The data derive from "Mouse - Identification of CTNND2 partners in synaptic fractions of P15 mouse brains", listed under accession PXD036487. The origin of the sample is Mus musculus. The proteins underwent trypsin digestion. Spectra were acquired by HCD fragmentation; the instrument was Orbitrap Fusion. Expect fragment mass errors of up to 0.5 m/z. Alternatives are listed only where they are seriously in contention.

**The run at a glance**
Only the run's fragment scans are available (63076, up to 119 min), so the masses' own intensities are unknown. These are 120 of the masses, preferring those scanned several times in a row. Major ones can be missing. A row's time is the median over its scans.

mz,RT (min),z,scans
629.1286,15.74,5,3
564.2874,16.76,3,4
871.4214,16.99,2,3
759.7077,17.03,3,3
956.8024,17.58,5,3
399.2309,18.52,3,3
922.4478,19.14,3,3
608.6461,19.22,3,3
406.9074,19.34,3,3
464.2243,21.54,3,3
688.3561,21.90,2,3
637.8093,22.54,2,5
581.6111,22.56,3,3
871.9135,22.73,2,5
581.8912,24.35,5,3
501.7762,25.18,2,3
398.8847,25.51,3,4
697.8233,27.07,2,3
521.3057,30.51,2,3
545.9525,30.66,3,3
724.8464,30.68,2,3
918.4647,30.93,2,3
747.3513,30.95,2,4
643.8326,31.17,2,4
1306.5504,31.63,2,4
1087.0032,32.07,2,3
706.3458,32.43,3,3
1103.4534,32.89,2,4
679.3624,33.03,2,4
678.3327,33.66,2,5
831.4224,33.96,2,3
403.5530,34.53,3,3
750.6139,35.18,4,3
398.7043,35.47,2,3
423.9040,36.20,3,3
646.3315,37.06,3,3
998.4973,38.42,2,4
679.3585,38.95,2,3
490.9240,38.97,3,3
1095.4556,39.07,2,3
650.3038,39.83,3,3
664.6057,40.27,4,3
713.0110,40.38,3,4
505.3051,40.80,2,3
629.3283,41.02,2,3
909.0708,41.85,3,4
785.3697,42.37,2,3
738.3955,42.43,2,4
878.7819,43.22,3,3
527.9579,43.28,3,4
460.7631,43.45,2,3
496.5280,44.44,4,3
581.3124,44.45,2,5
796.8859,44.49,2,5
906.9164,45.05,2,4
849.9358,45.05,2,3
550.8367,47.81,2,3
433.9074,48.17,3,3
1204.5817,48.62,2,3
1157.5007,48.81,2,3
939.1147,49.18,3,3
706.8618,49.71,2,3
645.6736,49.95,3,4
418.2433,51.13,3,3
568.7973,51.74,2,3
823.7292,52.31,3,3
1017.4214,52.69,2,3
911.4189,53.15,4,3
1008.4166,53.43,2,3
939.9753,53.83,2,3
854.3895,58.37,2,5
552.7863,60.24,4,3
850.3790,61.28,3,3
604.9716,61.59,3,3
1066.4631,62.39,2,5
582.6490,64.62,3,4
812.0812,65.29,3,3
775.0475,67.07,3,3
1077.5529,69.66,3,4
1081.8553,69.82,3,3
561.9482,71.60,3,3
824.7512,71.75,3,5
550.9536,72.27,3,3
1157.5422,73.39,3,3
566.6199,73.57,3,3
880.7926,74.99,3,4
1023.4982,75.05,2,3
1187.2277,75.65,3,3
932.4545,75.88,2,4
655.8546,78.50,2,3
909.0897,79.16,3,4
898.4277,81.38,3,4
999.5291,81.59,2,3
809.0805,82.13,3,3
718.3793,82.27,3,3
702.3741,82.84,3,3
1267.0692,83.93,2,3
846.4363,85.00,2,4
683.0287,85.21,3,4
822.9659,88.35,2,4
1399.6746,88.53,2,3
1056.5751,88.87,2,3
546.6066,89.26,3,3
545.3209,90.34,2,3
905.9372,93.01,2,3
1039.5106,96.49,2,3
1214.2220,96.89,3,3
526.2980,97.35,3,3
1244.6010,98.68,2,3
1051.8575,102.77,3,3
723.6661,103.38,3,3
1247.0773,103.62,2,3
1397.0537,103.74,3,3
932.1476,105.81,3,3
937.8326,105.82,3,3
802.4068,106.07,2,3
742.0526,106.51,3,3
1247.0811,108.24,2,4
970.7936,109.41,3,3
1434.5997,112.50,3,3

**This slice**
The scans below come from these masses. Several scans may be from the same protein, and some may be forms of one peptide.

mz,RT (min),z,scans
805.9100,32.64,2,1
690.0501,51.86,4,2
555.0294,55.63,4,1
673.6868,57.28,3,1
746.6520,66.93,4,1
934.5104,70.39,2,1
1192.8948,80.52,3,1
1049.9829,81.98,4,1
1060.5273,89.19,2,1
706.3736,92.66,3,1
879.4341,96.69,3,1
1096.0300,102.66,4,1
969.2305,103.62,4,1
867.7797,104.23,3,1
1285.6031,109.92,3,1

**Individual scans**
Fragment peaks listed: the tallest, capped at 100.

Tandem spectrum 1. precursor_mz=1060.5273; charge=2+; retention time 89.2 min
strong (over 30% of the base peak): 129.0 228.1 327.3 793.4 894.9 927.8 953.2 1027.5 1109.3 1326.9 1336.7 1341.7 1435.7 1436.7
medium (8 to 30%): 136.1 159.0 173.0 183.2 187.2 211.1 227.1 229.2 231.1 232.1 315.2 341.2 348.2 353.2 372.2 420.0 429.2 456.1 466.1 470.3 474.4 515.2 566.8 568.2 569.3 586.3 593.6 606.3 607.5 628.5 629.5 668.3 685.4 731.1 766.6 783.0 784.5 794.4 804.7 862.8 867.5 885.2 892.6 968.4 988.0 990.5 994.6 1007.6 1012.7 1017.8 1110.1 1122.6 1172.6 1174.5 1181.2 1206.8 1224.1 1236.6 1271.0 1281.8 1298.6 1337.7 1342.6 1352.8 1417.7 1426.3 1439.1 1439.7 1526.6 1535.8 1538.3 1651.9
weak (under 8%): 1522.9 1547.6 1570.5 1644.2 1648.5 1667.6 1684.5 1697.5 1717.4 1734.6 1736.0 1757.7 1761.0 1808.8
Peptide call: AGSPGSEVVTLQQFLEESNK [almost certain, 99%]
Annotation: b(2) = 129.0, y(3) = 348.2, a(6) = 429.2, b(7)-H2O = 568.2, b(7) = 586.3, y(5) = 606.3, b(8) = 685.4, b(9) = 784.5, y(17)^2 = 953.2, y(8) = 994.6, y(9) = 1122.6, b(13)-H2O = 1236.6, y(11) = 1336.7, y(11) M+1 = 1337.7, y(12)-H2O = 1417.7, y(12) = 1435.7, y(12) M+1 = 1436.7

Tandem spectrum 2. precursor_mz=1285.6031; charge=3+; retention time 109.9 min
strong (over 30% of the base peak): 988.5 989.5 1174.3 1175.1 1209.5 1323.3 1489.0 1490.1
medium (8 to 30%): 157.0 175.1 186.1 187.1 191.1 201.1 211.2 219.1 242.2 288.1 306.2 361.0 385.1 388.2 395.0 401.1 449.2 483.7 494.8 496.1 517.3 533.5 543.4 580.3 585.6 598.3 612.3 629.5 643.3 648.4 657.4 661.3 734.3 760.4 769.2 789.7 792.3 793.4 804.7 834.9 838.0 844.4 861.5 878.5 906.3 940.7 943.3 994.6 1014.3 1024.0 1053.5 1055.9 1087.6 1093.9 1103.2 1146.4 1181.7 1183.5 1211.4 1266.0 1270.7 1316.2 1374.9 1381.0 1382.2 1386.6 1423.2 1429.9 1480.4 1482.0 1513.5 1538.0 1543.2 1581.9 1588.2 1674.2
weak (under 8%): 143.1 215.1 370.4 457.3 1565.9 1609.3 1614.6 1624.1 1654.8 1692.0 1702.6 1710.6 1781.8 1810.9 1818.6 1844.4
Peptide call: SMSMNDLVQSMVLAGGQWTGSTENLEVPDDISTGKR selected as M+1 [about even, 55%]; alternatively SMSMNDLVQSMVLAGGQWTGSTEN[Deamidated]LEVPDDISTGKR [less likely, 35%]
Either deamidation, or the instrument picked a heavier isotope.
Annotation (top candidate): y(1) = 175.1, a(2) = 191.1, b(2) = 219.1, b(3)-H2O = 288.1, b(3) = 306.2, y(6)-H2O = 643.3, y(6) = 661.3, y(9) = 988.5, y(9) M+1 = 989.5, y(10) = 1087.6, y(22)^2 = 1174.3, y(23)^2 = 1209.5, y(24)^2 = 1266.0, b(12) = 1323.3, b(28)^2 = 1482.0, y(28)^2 = 1489.0, b(30)-H2O^2 = 1588.2, y(34)^2 = 1818.6

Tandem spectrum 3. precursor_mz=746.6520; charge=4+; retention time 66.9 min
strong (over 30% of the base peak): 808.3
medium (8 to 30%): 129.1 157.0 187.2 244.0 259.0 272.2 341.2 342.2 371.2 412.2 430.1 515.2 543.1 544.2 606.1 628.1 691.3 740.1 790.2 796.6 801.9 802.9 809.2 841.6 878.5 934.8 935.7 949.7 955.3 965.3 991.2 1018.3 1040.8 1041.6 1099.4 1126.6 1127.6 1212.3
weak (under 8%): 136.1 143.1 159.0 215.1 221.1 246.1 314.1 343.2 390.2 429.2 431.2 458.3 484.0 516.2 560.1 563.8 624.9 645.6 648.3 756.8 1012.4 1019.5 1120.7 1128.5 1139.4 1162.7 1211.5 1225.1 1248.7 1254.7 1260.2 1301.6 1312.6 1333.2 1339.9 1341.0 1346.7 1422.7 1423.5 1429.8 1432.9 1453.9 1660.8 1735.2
Peptide call: SGNMGIPGTMNQISPLKKPFSGNVIAPPK selected as M+3 [almost certain, 99%]
Annotation: y(1)-H2O = 129.1, y(2) = 244.0, b(3) = 259.0, y(3) = 341.2, b(4) = 390.2, y(4) = 412.2, b(5)-H2O = 429.2, b(5)-NH3 = 430.1, y(10)^2 = 515.2, b(6)-NH3 = 543.1, b(6) = 560.1, y(11)^2 = 563.8, y(12)^2 = 628.1, y(23)^3 = 808.3, y(28)^3 = 965.3, y(19)^2 = 1018.3, y(11) = 1126.6, y(11) M+1 = 1127.6, y(22)^2 = 1162.7, y(23)^2 = 1211.5, y(12) = 1254.7, b(13) = 1301.6

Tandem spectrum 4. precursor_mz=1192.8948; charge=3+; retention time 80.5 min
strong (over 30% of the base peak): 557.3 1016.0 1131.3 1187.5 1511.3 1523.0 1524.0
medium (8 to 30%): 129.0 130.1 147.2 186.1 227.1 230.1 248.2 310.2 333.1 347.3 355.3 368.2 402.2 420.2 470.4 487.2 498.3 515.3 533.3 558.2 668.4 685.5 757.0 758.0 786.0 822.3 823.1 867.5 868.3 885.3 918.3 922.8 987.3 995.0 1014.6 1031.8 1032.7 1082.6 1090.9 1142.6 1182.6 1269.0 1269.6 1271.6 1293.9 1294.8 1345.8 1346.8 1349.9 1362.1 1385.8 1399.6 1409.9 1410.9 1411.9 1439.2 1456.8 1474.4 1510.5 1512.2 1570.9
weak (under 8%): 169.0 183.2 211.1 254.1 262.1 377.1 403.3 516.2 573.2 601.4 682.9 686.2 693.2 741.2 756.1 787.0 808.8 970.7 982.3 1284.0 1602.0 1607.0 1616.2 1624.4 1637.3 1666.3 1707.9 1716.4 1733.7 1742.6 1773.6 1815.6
Peptide call: ANFSLPEKCDYMDEVTYGELEKEEAQPIVTK [almost certain, 99%]
Annotation: y(1)-H2O = 129.0, y(1) = 147.2, b(2)-NH3 = 169.0, b(2) = 186.1, y(2) = 248.2, b(3) = 333.1, y(3) = 347.3, b(4)-H2O = 402.2, b(4) = 420.2, b(5)-H2O = 515.3, b(5) = 533.3, y(5) = 557.3, y(5) M+1 = 558.2, y(6)-NH3 = 668.4, y(6) = 685.5, y(14)^2 = 786.0, b(14)^2 = 822.3, y(15)^2 or y(8)-H2O = 867.5, y(16)^2 = 918.3, b(16)^2 = 922.8, b(17)-H2O^2 = 995.0, y(9) = 1014.6, y(26)^3 = 1016.0, b(18)^2 = 1032.7, y(29)^3 = 1131.3, y(10) = 1142.6, y(11) = 1271.6, y(23)^2 = 1345.8, b(23)^2 = 1346.8, b(12) = 1399.6, y(24)^2 = 1409.9, y(25)^2 = 1474.4, y(26)^2 = 1523.0, y(14) or y(27)-NH3^2 = 1570.9, b(28)^2 = 1616.2, b(15) = 1742.6

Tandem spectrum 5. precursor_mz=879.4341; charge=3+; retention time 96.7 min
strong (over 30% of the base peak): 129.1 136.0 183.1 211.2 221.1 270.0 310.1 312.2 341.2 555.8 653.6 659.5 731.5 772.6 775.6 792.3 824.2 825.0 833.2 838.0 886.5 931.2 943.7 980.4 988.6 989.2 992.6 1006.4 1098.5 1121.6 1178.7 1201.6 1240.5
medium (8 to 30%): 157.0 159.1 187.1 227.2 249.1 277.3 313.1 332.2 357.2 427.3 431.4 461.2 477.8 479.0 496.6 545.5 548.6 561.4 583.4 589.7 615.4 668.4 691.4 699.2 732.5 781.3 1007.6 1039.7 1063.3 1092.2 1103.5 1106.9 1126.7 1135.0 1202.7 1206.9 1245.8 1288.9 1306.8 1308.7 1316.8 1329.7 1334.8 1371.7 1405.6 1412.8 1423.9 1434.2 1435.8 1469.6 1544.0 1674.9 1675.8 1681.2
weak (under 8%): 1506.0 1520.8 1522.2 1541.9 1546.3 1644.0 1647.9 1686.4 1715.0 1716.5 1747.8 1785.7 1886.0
Peptide call: VPDSPSPAPSLEEGRRPGSHPSSHR [highly likely, 90%]
Annotation: y(2) or b(3) = 312.2, y(5) or b(6) = 583.4, b(12)^2 = 589.7, y(17)^2 = 943.7, b(13) = 1306.8, a(16) = 1647.9, b(16) = 1675.8, y(17) = 1886.0

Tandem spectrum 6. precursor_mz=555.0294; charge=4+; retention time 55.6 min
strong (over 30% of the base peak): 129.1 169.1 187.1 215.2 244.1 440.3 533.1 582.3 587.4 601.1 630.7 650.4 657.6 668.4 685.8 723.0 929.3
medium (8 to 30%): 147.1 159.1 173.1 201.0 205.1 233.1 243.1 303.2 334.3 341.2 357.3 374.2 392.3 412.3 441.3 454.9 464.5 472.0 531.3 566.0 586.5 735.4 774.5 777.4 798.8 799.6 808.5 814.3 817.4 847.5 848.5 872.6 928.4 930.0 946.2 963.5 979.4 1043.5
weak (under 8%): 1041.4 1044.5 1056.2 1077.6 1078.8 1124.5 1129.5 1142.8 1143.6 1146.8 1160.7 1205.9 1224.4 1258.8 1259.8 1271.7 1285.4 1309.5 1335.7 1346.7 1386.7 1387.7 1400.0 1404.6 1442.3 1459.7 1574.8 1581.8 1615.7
Peptide call: TLLEQNMESKDLFHVEQR [almost certain, 98%]
Annotation: a(2) = 187.1, b(2) = 215.2, y(2) = 303.2, y(4) = 531.3, y(9)^2 = 586.5, y(15)^3 = 630.7, y(5)-H2O = 650.4, y(5) = 668.4, y(13)^2 = 817.4, y(7) = 928.4, y(8) = 1043.5, y(8) M+1 = 1044.5, y(10) = 1258.8, y(10) M+1 = 1259.8, b(11)-H2O = 1271.7, y(13)-NH3 = 1615.7

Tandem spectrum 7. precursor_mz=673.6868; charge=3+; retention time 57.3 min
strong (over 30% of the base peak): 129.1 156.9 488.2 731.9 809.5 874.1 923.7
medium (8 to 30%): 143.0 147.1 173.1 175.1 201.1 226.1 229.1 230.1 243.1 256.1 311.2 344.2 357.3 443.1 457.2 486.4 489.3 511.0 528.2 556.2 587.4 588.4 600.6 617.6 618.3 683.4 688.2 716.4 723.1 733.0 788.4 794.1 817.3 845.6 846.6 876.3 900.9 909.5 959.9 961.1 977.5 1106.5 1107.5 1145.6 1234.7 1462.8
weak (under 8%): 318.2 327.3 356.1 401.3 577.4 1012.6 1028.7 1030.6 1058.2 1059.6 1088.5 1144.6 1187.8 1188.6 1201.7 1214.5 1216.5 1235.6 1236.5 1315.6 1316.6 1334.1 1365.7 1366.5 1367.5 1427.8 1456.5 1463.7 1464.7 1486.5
Peptide call: VTQNLPMKEGCTEVSLLR selected as M+1 [almost certain, 99%]
Annotation: a(2) = 173.1, y(1) = 175.1, b(2) = 201.1, b(3)-H2O = 311.2, b(6)^2 = 327.3, y(3) = 401.3, b(4) = 443.1, b(8)^2 = 457.2, y(4) = 488.2, b(5) = 556.2, y(5) = 587.4, y(5) M+1 = 588.4, y(11)^2 = 618.3, y(12)^2 = 683.4, y(6) = 716.4, y(13)^2 = 731.9, y(14)^2 = 788.4, b(15)^2 = 809.5, y(7) = 817.3, y(15)^2 = 845.6, y(16)^2 = 909.5, y(17)^2 = 959.9, y(9) = 977.5, y(10)-H2O = 1088.5, y(10) = 1106.5, y(10) M+1 = 1107.5, b(11) = 1201.7, y(11)-H2O = 1216.5, y(11) = 1234.7, y(11) M+1 = 1235.6, y(12) = 1365.7, y(12) M+1 = 1366.5, y(13) = 1462.8, y(13) M+1 = 1463.7

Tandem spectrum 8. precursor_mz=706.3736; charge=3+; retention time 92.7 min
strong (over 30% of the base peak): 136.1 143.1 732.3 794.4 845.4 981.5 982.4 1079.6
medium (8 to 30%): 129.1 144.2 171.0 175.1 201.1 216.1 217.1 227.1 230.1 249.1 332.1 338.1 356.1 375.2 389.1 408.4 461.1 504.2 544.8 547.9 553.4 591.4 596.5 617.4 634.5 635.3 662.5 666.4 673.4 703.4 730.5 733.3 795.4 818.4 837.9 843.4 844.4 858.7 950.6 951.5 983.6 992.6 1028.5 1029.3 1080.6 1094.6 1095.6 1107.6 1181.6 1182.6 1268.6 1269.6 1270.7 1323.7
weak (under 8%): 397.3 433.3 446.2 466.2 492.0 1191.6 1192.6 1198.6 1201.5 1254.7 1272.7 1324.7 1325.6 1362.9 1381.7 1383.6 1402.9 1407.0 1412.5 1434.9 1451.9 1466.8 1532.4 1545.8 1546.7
Peptide call: NTISHIQPFSFLDLESLR [almost certain, 99%]
Annotation: y(1) = 175.1, b(2) = 216.1, y(3) = 375.2, b(8)^2 = 446.2, y(4) = 504.2, b(5) = 553.4, y(5) = 617.4, y(11)^2 = 662.5, b(6) = 666.4, y(6) = 732.3, y(6) M+1 = 733.3, b(7) = 794.4, b(7) M+1 = 795.4, y(7) = 845.4, y(16)^2 = 951.5, y(8) = 992.6, y(9) = 1079.6, y(9) M+1 = 1080.6, b(10)-H2O = 1107.6, b(11)-H2O = 1254.7, b(11) = 1272.7, y(11) = 1323.7, y(11) M+1 = 1324.7, y(12) = 1451.9

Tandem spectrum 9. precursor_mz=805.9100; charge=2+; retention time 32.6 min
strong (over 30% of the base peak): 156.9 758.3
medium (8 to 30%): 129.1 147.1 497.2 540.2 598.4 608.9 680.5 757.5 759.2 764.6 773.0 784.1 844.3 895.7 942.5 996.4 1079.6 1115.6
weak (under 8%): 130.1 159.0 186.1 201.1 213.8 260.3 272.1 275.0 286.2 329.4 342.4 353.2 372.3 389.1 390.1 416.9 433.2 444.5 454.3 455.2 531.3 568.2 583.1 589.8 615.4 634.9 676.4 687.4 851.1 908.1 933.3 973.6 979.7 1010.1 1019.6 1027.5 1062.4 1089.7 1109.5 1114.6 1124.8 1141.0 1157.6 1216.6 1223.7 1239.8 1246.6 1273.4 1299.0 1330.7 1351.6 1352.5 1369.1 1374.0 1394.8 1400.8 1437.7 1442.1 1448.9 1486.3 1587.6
Peptide call: RQPDSEAPDLNQLK [highly likely, 90%]
Annotation: a(1) or y(1)-H2O = 129.1, y(1) = 147.1, y(2) = 260.3, b(4) = 497.2, y(5)-NH3 = 598.4, y(5) = 615.4, b(9) = 996.4, y(9) = 1027.5, b(10) = 1109.5, y(10) = 1114.6, b(11) = 1223.7, b(12) = 1351.6, y(13)-NH3 = 1437.7

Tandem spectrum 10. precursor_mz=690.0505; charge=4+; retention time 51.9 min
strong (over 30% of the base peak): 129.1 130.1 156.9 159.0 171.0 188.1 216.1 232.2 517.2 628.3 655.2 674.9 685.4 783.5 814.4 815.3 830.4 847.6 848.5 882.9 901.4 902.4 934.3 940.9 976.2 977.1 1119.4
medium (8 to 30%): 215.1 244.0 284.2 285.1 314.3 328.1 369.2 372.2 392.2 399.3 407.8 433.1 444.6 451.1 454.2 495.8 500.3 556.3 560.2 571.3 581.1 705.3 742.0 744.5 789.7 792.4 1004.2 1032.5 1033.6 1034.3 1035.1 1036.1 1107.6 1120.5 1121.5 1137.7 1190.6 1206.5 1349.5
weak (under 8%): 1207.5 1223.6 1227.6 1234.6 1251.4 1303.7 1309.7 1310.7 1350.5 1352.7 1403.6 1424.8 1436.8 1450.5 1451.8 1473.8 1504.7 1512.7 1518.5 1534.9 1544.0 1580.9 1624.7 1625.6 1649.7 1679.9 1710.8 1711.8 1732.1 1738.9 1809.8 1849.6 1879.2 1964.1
Peptide call: QSPWSNHQNSGWGTASMSWGAMHGR [almost certain, 99%]
Annotation: immonium W = 159.0, a(2) = 188.1, y(2)-NH3 = 215.1, b(2) = 216.1, y(2) = 232.2, a(3) = 285.1, y(3) = 369.2, y(7)^2 = 407.8, y(8)^2 = 451.1, y(4) = 500.3, y(10)^2 or y(16)^3 = 560.2, y(5) = 571.3, y(6) = 628.3, y(13)^2 = 674.9, b(12)^2 = 705.3, y(7) = 814.4, y(8) = 901.4, y(8) M+1 = 902.4, y(9) = 1032.5, y(9) M+1 = 1033.6, y(10) = 1119.4, y(10) M+1 = 1120.5, y(11) = 1190.6, b(11)-NH3 = 1206.5, b(11)-NH3 M+1 = 1207.5, b(11) = 1223.6

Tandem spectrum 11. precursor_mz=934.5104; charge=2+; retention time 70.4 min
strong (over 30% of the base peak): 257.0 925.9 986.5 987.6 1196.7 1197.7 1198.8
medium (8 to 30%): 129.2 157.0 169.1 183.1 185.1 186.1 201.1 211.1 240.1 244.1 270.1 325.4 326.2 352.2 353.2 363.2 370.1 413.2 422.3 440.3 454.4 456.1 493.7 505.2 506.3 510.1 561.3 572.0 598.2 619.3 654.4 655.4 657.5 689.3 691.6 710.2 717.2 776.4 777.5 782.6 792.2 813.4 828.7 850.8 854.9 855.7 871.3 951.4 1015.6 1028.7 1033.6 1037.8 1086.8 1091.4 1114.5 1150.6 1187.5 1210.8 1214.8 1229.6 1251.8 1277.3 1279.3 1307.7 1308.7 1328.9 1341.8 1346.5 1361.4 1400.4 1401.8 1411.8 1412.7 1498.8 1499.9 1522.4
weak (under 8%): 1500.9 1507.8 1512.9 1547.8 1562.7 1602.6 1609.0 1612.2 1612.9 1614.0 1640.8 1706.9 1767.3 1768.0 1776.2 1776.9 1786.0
Peptide call: QGAISSQPLPLSALGATEK [almost certain, 99%]
Annotation: b(2)-NH3 = 169.1, b(2) = 186.1, b(3)-NH3 = 240.1, b(3) = 257.0, b(4)-H2O = 352.2, b(4)-NH3 = 353.2, b(4) = 370.1, b(5)-NH3 = 440.3, y(5) = 505.2, y(7) = 689.3, y(8) = 776.4, y(8) M+1 = 777.5, parent-H2O^2 = 925.9, y(10) = 986.5, y(10) M+1 = 987.6, y(12) = 1196.7, y(12) M+1 = 1197.7, y(13)-NH3 = 1307.7, y(13)-NH3 M+1 = 1308.7, y(14) = 1411.8, y(14) M+1 = 1412.7, y(15) = 1498.8, y(15) M+1 = 1499.9

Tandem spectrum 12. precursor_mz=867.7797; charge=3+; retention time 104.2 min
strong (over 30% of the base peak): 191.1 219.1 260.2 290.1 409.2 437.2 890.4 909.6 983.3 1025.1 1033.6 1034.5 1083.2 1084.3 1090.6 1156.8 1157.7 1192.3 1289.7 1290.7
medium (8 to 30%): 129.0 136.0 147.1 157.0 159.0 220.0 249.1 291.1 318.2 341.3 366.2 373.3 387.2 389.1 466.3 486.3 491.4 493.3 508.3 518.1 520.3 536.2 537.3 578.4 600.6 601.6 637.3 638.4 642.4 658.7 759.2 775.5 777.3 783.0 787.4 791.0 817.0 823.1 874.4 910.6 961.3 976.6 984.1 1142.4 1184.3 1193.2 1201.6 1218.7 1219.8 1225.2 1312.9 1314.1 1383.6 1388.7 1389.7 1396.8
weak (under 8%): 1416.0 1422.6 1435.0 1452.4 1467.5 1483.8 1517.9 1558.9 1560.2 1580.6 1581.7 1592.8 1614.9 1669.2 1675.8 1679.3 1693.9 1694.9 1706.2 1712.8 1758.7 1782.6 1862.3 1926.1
Peptide call: AFAFVTFADDKVAQSLCGEDLIIK [almost certain, 99%]
Annotation: y(1)-H2O = 129.0, y(1) = 147.1, a(2) = 191.1, b(2) = 219.1, y(2) = 260.2, b(3) = 290.1, y(3) = 373.3, a(4) = 409.2, b(4) = 437.2, y(4) = 486.3, a(5) = 508.3, b(5) = 536.2, b(6) = 637.3, y(14)^2 = 759.2, y(7) = 787.4, b(15)-H2O^2 = 791.0, y(16)^2 = 874.4, y(8) = 890.4, y(17)^2 = 909.6, y(18)^2 = 983.3, y(19)^2 = 1033.6, y(20)^2 = 1083.2, y(10) = 1090.6, y(21)^2 = 1156.8, y(22)^2 = 1192.3, y(11)-NH3 = 1201.6, y(11) = 1218.7, y(11) M+1 = 1219.8, y(12) = 1289.7, y(12) M+1 = 1290.7, b(13) = 1383.6, y(13) = 1388.7, y(13) M+1 = 1389.7, a(14) = 1483.8, b(15)-NH3 = 1581.7, y(15)-NH3 = 1614.9, b(16)-H2O = 1693.9, b(16)-NH3 = 1694.9

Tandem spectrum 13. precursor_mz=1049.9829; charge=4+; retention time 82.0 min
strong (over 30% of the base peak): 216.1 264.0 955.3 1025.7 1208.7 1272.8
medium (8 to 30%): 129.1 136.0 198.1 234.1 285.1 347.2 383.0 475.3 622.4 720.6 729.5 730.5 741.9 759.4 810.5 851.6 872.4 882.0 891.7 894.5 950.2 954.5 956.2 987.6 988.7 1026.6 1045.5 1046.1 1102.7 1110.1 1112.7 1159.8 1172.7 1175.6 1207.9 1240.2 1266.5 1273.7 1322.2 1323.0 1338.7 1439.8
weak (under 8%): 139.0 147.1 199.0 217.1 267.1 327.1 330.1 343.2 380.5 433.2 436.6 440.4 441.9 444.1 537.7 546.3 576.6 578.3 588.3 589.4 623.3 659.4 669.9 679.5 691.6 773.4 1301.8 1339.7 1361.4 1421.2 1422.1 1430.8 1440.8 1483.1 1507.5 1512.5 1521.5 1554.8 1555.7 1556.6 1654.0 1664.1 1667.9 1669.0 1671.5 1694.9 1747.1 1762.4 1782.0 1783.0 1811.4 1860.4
Peptide call: SKS[Phospho]PPPPEEEAKDEEEDQTLVNLDTYTSDLHFQISK [highly likely, 90%]
Annotation: y(1)-H2O = 129.1, immonium Y = 136.0, y(1) = 147.1, b(2)-H2O = 198.1, b(2) = 216.1, y(2) = 234.1, b(3)-H3PO4 = 285.1, y(3) = 347.2, y(6)^2 = 380.5, b(3) = 383.0, y(4) = 475.3, y(10)^2 = 588.3, y(5) = 622.4, y(5) M+1 = 623.3, y(11)^2 = 669.9, b(12)^2 = 679.5, y(12)^2 = 720.6, y(19)^3 = 741.9, y(6) = 759.4, y(7) = 872.4, y(15)^2 = 891.7, y(8) = 987.6, parent-H3PO4^4 = 1025.7, parent-H2O^4 = 1045.5, b(19)^2 = 1102.7, b(20)-H3PO4^2 = 1110.1, b(21)-H3PO4^2 = 1159.8, y(10) = 1175.6, y(31)^3 = 1207.9, b(21)^2 = 1208.7, y(32)^3 = 1240.2, b(23)^2 or b(34)^3 = 1322.2, y(11) = 1338.7, y(12) = 1439.8, y(12) M+1 = 1440.8, y(13) = 1554.8, y(13) M+1 = 1555.7, y(14) = 1667.9, y(15) = 1782.0, y(15) M+1 = 1783.0

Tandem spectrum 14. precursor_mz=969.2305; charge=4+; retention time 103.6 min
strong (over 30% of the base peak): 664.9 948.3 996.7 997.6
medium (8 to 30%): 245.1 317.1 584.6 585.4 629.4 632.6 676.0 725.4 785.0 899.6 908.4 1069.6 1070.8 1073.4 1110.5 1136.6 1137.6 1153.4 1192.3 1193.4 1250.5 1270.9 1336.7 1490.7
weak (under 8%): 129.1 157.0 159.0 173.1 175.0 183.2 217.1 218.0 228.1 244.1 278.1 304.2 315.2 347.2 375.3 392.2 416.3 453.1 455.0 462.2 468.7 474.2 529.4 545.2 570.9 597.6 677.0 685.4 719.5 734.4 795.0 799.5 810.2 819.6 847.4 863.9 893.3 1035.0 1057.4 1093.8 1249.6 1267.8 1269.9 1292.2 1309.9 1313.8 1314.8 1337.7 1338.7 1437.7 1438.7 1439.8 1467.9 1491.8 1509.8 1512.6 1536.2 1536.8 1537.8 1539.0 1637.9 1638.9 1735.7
Peptide call: NCVVELNFGQKEEPFFPPPEEFVFIHAVPVEER selected as M+1 [highly likely, 95%]
Annotation: y(1) = 175.0, y(3)^2 = 217.1, b(2) = 218.0, y(2) = 304.2, y(5)^2 = 315.2, b(3) = 317.1, y(8)^2 = 468.7, b(5) = 545.2, y(5) = 629.4, y(16)^3 = 632.6, y(17)^3 = 664.9, y(7) = 799.5, y(15)^2 = 899.6, y(16)^2 = 948.3, y(17)^2 = 996.7, y(28)^3 = 1110.5, y(29)^3 = 1153.4, y(20)^2 = 1192.3, b(13) = 1490.7, b(13) M+1 = 1491.8

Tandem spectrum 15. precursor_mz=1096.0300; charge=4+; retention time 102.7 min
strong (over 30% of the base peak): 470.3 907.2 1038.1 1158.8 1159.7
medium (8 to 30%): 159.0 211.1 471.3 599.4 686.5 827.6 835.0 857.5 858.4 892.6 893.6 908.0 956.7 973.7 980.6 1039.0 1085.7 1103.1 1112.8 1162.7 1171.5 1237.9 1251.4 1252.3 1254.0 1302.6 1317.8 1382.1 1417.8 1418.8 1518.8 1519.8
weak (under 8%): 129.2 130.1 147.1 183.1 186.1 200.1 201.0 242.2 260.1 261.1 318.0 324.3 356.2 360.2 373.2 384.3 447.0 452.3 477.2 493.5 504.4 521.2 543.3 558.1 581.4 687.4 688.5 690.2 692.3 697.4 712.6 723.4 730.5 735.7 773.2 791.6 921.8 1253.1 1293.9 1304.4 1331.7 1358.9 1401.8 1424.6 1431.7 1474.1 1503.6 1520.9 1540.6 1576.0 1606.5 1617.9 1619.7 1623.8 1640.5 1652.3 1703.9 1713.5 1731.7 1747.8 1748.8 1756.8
Peptide call: AAVAAHIQEVTHNQENVFDLQWMEVTDMSQEDIEPLLK selected as M+2 [more likely than not, 80%]; alternatively AAVAAHIQEVTHNQENVFDLQ[Deamidated]WMEVTDMSQEDIEPLLK selected as M+1 [less likely, 10%]
Either deamidation, or the instrument picked a heavier isotope.
Annotation (top candidate): y(1)-H2O = 129.2, y(1)-NH3 = 130.1, y(1) = 147.1, immonium W = 159.0, y(2) = 260.1, b(6)^2 = 261.1, y(3) = 373.2, b(5) = 384.3, y(4)-H2O = 452.3, y(4) = 470.3, y(4) M+1 = 471.3, b(6) = 521.2, y(5)-H2O = 581.4, y(5) = 599.4, y(6) = 712.6, y(7) = 827.6, b(22)^3 = 835.0, b(16)^2 = 857.5, b(17)^2 = 907.2, y(8) = 956.7, b(18)^2 = 980.6, b(19)^2 = 1038.1, b(20)-H2O^2 = 1085.7, b(21)^2 = 1158.8, y(10) = 1171.5, b(22)^2 = 1251.4, y(11) = 1302.6, y(12) = 1417.8, y(12) M+1 = 1418.8, y(13) = 1518.8, y(13) M+1 = 1519.8, y(14) = 1617.9

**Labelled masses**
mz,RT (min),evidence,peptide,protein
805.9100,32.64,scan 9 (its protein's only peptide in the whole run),RQPDSEAPDLNQLK,RIKEN cDNA 2900026A02 gene (A0A1D5RLN6) (rests on one peptide)
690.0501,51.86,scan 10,QSPWSNHQNSGWGTASMSWGAMHGR,Cpeb2
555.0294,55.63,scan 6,TLLEQNMESKDLFHVEQR,Ccdc88a
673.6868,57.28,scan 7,VTQNLPMKEGCTEVSLLR selected as M+1,Hnrnpul2
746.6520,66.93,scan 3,SGNMGIPGTMNQISPLKKPFSGNVIAPPK selected as M+3,Cpeb2
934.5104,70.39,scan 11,QGAISSQPLPLSALGATEK,Ppp1r13b
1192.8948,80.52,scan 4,ANFSLPEKCDYMDEVTYGELEKEEAQPIVTK,Hnrnpul2
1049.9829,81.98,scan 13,SKS[Phospho]PPPPEEEAKDEEEDQTLVNLDTYTSDLHFQISK,Hnrnpul2
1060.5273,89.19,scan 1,AGSPGSEVVTLQQFLEESNK,Ccdc88a
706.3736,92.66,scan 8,NTISHIQPFSFLDLESLR,Lrfn2
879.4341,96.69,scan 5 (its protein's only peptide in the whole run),VPDSPSPAPSLEEGRRPGSHPSSHR,Dach1 (rests on one peptide)
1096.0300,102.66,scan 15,AAVAAHIQEVTHNQENVFDLQWMEVTDMSQEDIEPLLK selected as M+2 (uncertain),Ccdc88a
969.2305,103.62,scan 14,NCVVELNFGQKEEPFFPPPEEFVFIHAVPVEER selected as M+1,Hnrnpul2
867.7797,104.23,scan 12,AFAFVTFADDKVAQSLCGEDLIIK,Tardbp
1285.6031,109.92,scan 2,SMSMNDLVQSMVLAGGQWTGSTENLEVPDDISTGKR selected as M+1 (uncertain),Ccdc88a

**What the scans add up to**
- Scans 1, 2, 6 and 15: 4 peptides of Girdin (Ccdc88a, Q5SNZ0). These scans cover residues 154-191, 1340-1357, 1489-1524 and 1675-1694 of its 1873 residues.
- Scans 3 and 10: 2 peptides of Cytoplasmic polyadenylation element-binding protein 2 (Cpeb2, Q812E0). These scans cover residues 54-78 and 83-111 of its 521 residues.
- Scans 4, 7, 13 and 14: 4 peptides of Heterogeneous nuclear ribonucleoprotein U-like protein 2 (Hnrnpul2, Q00PI9). These scans cover residues 224-259, 296-313, 405-437 and 592-622 of its 745 residues.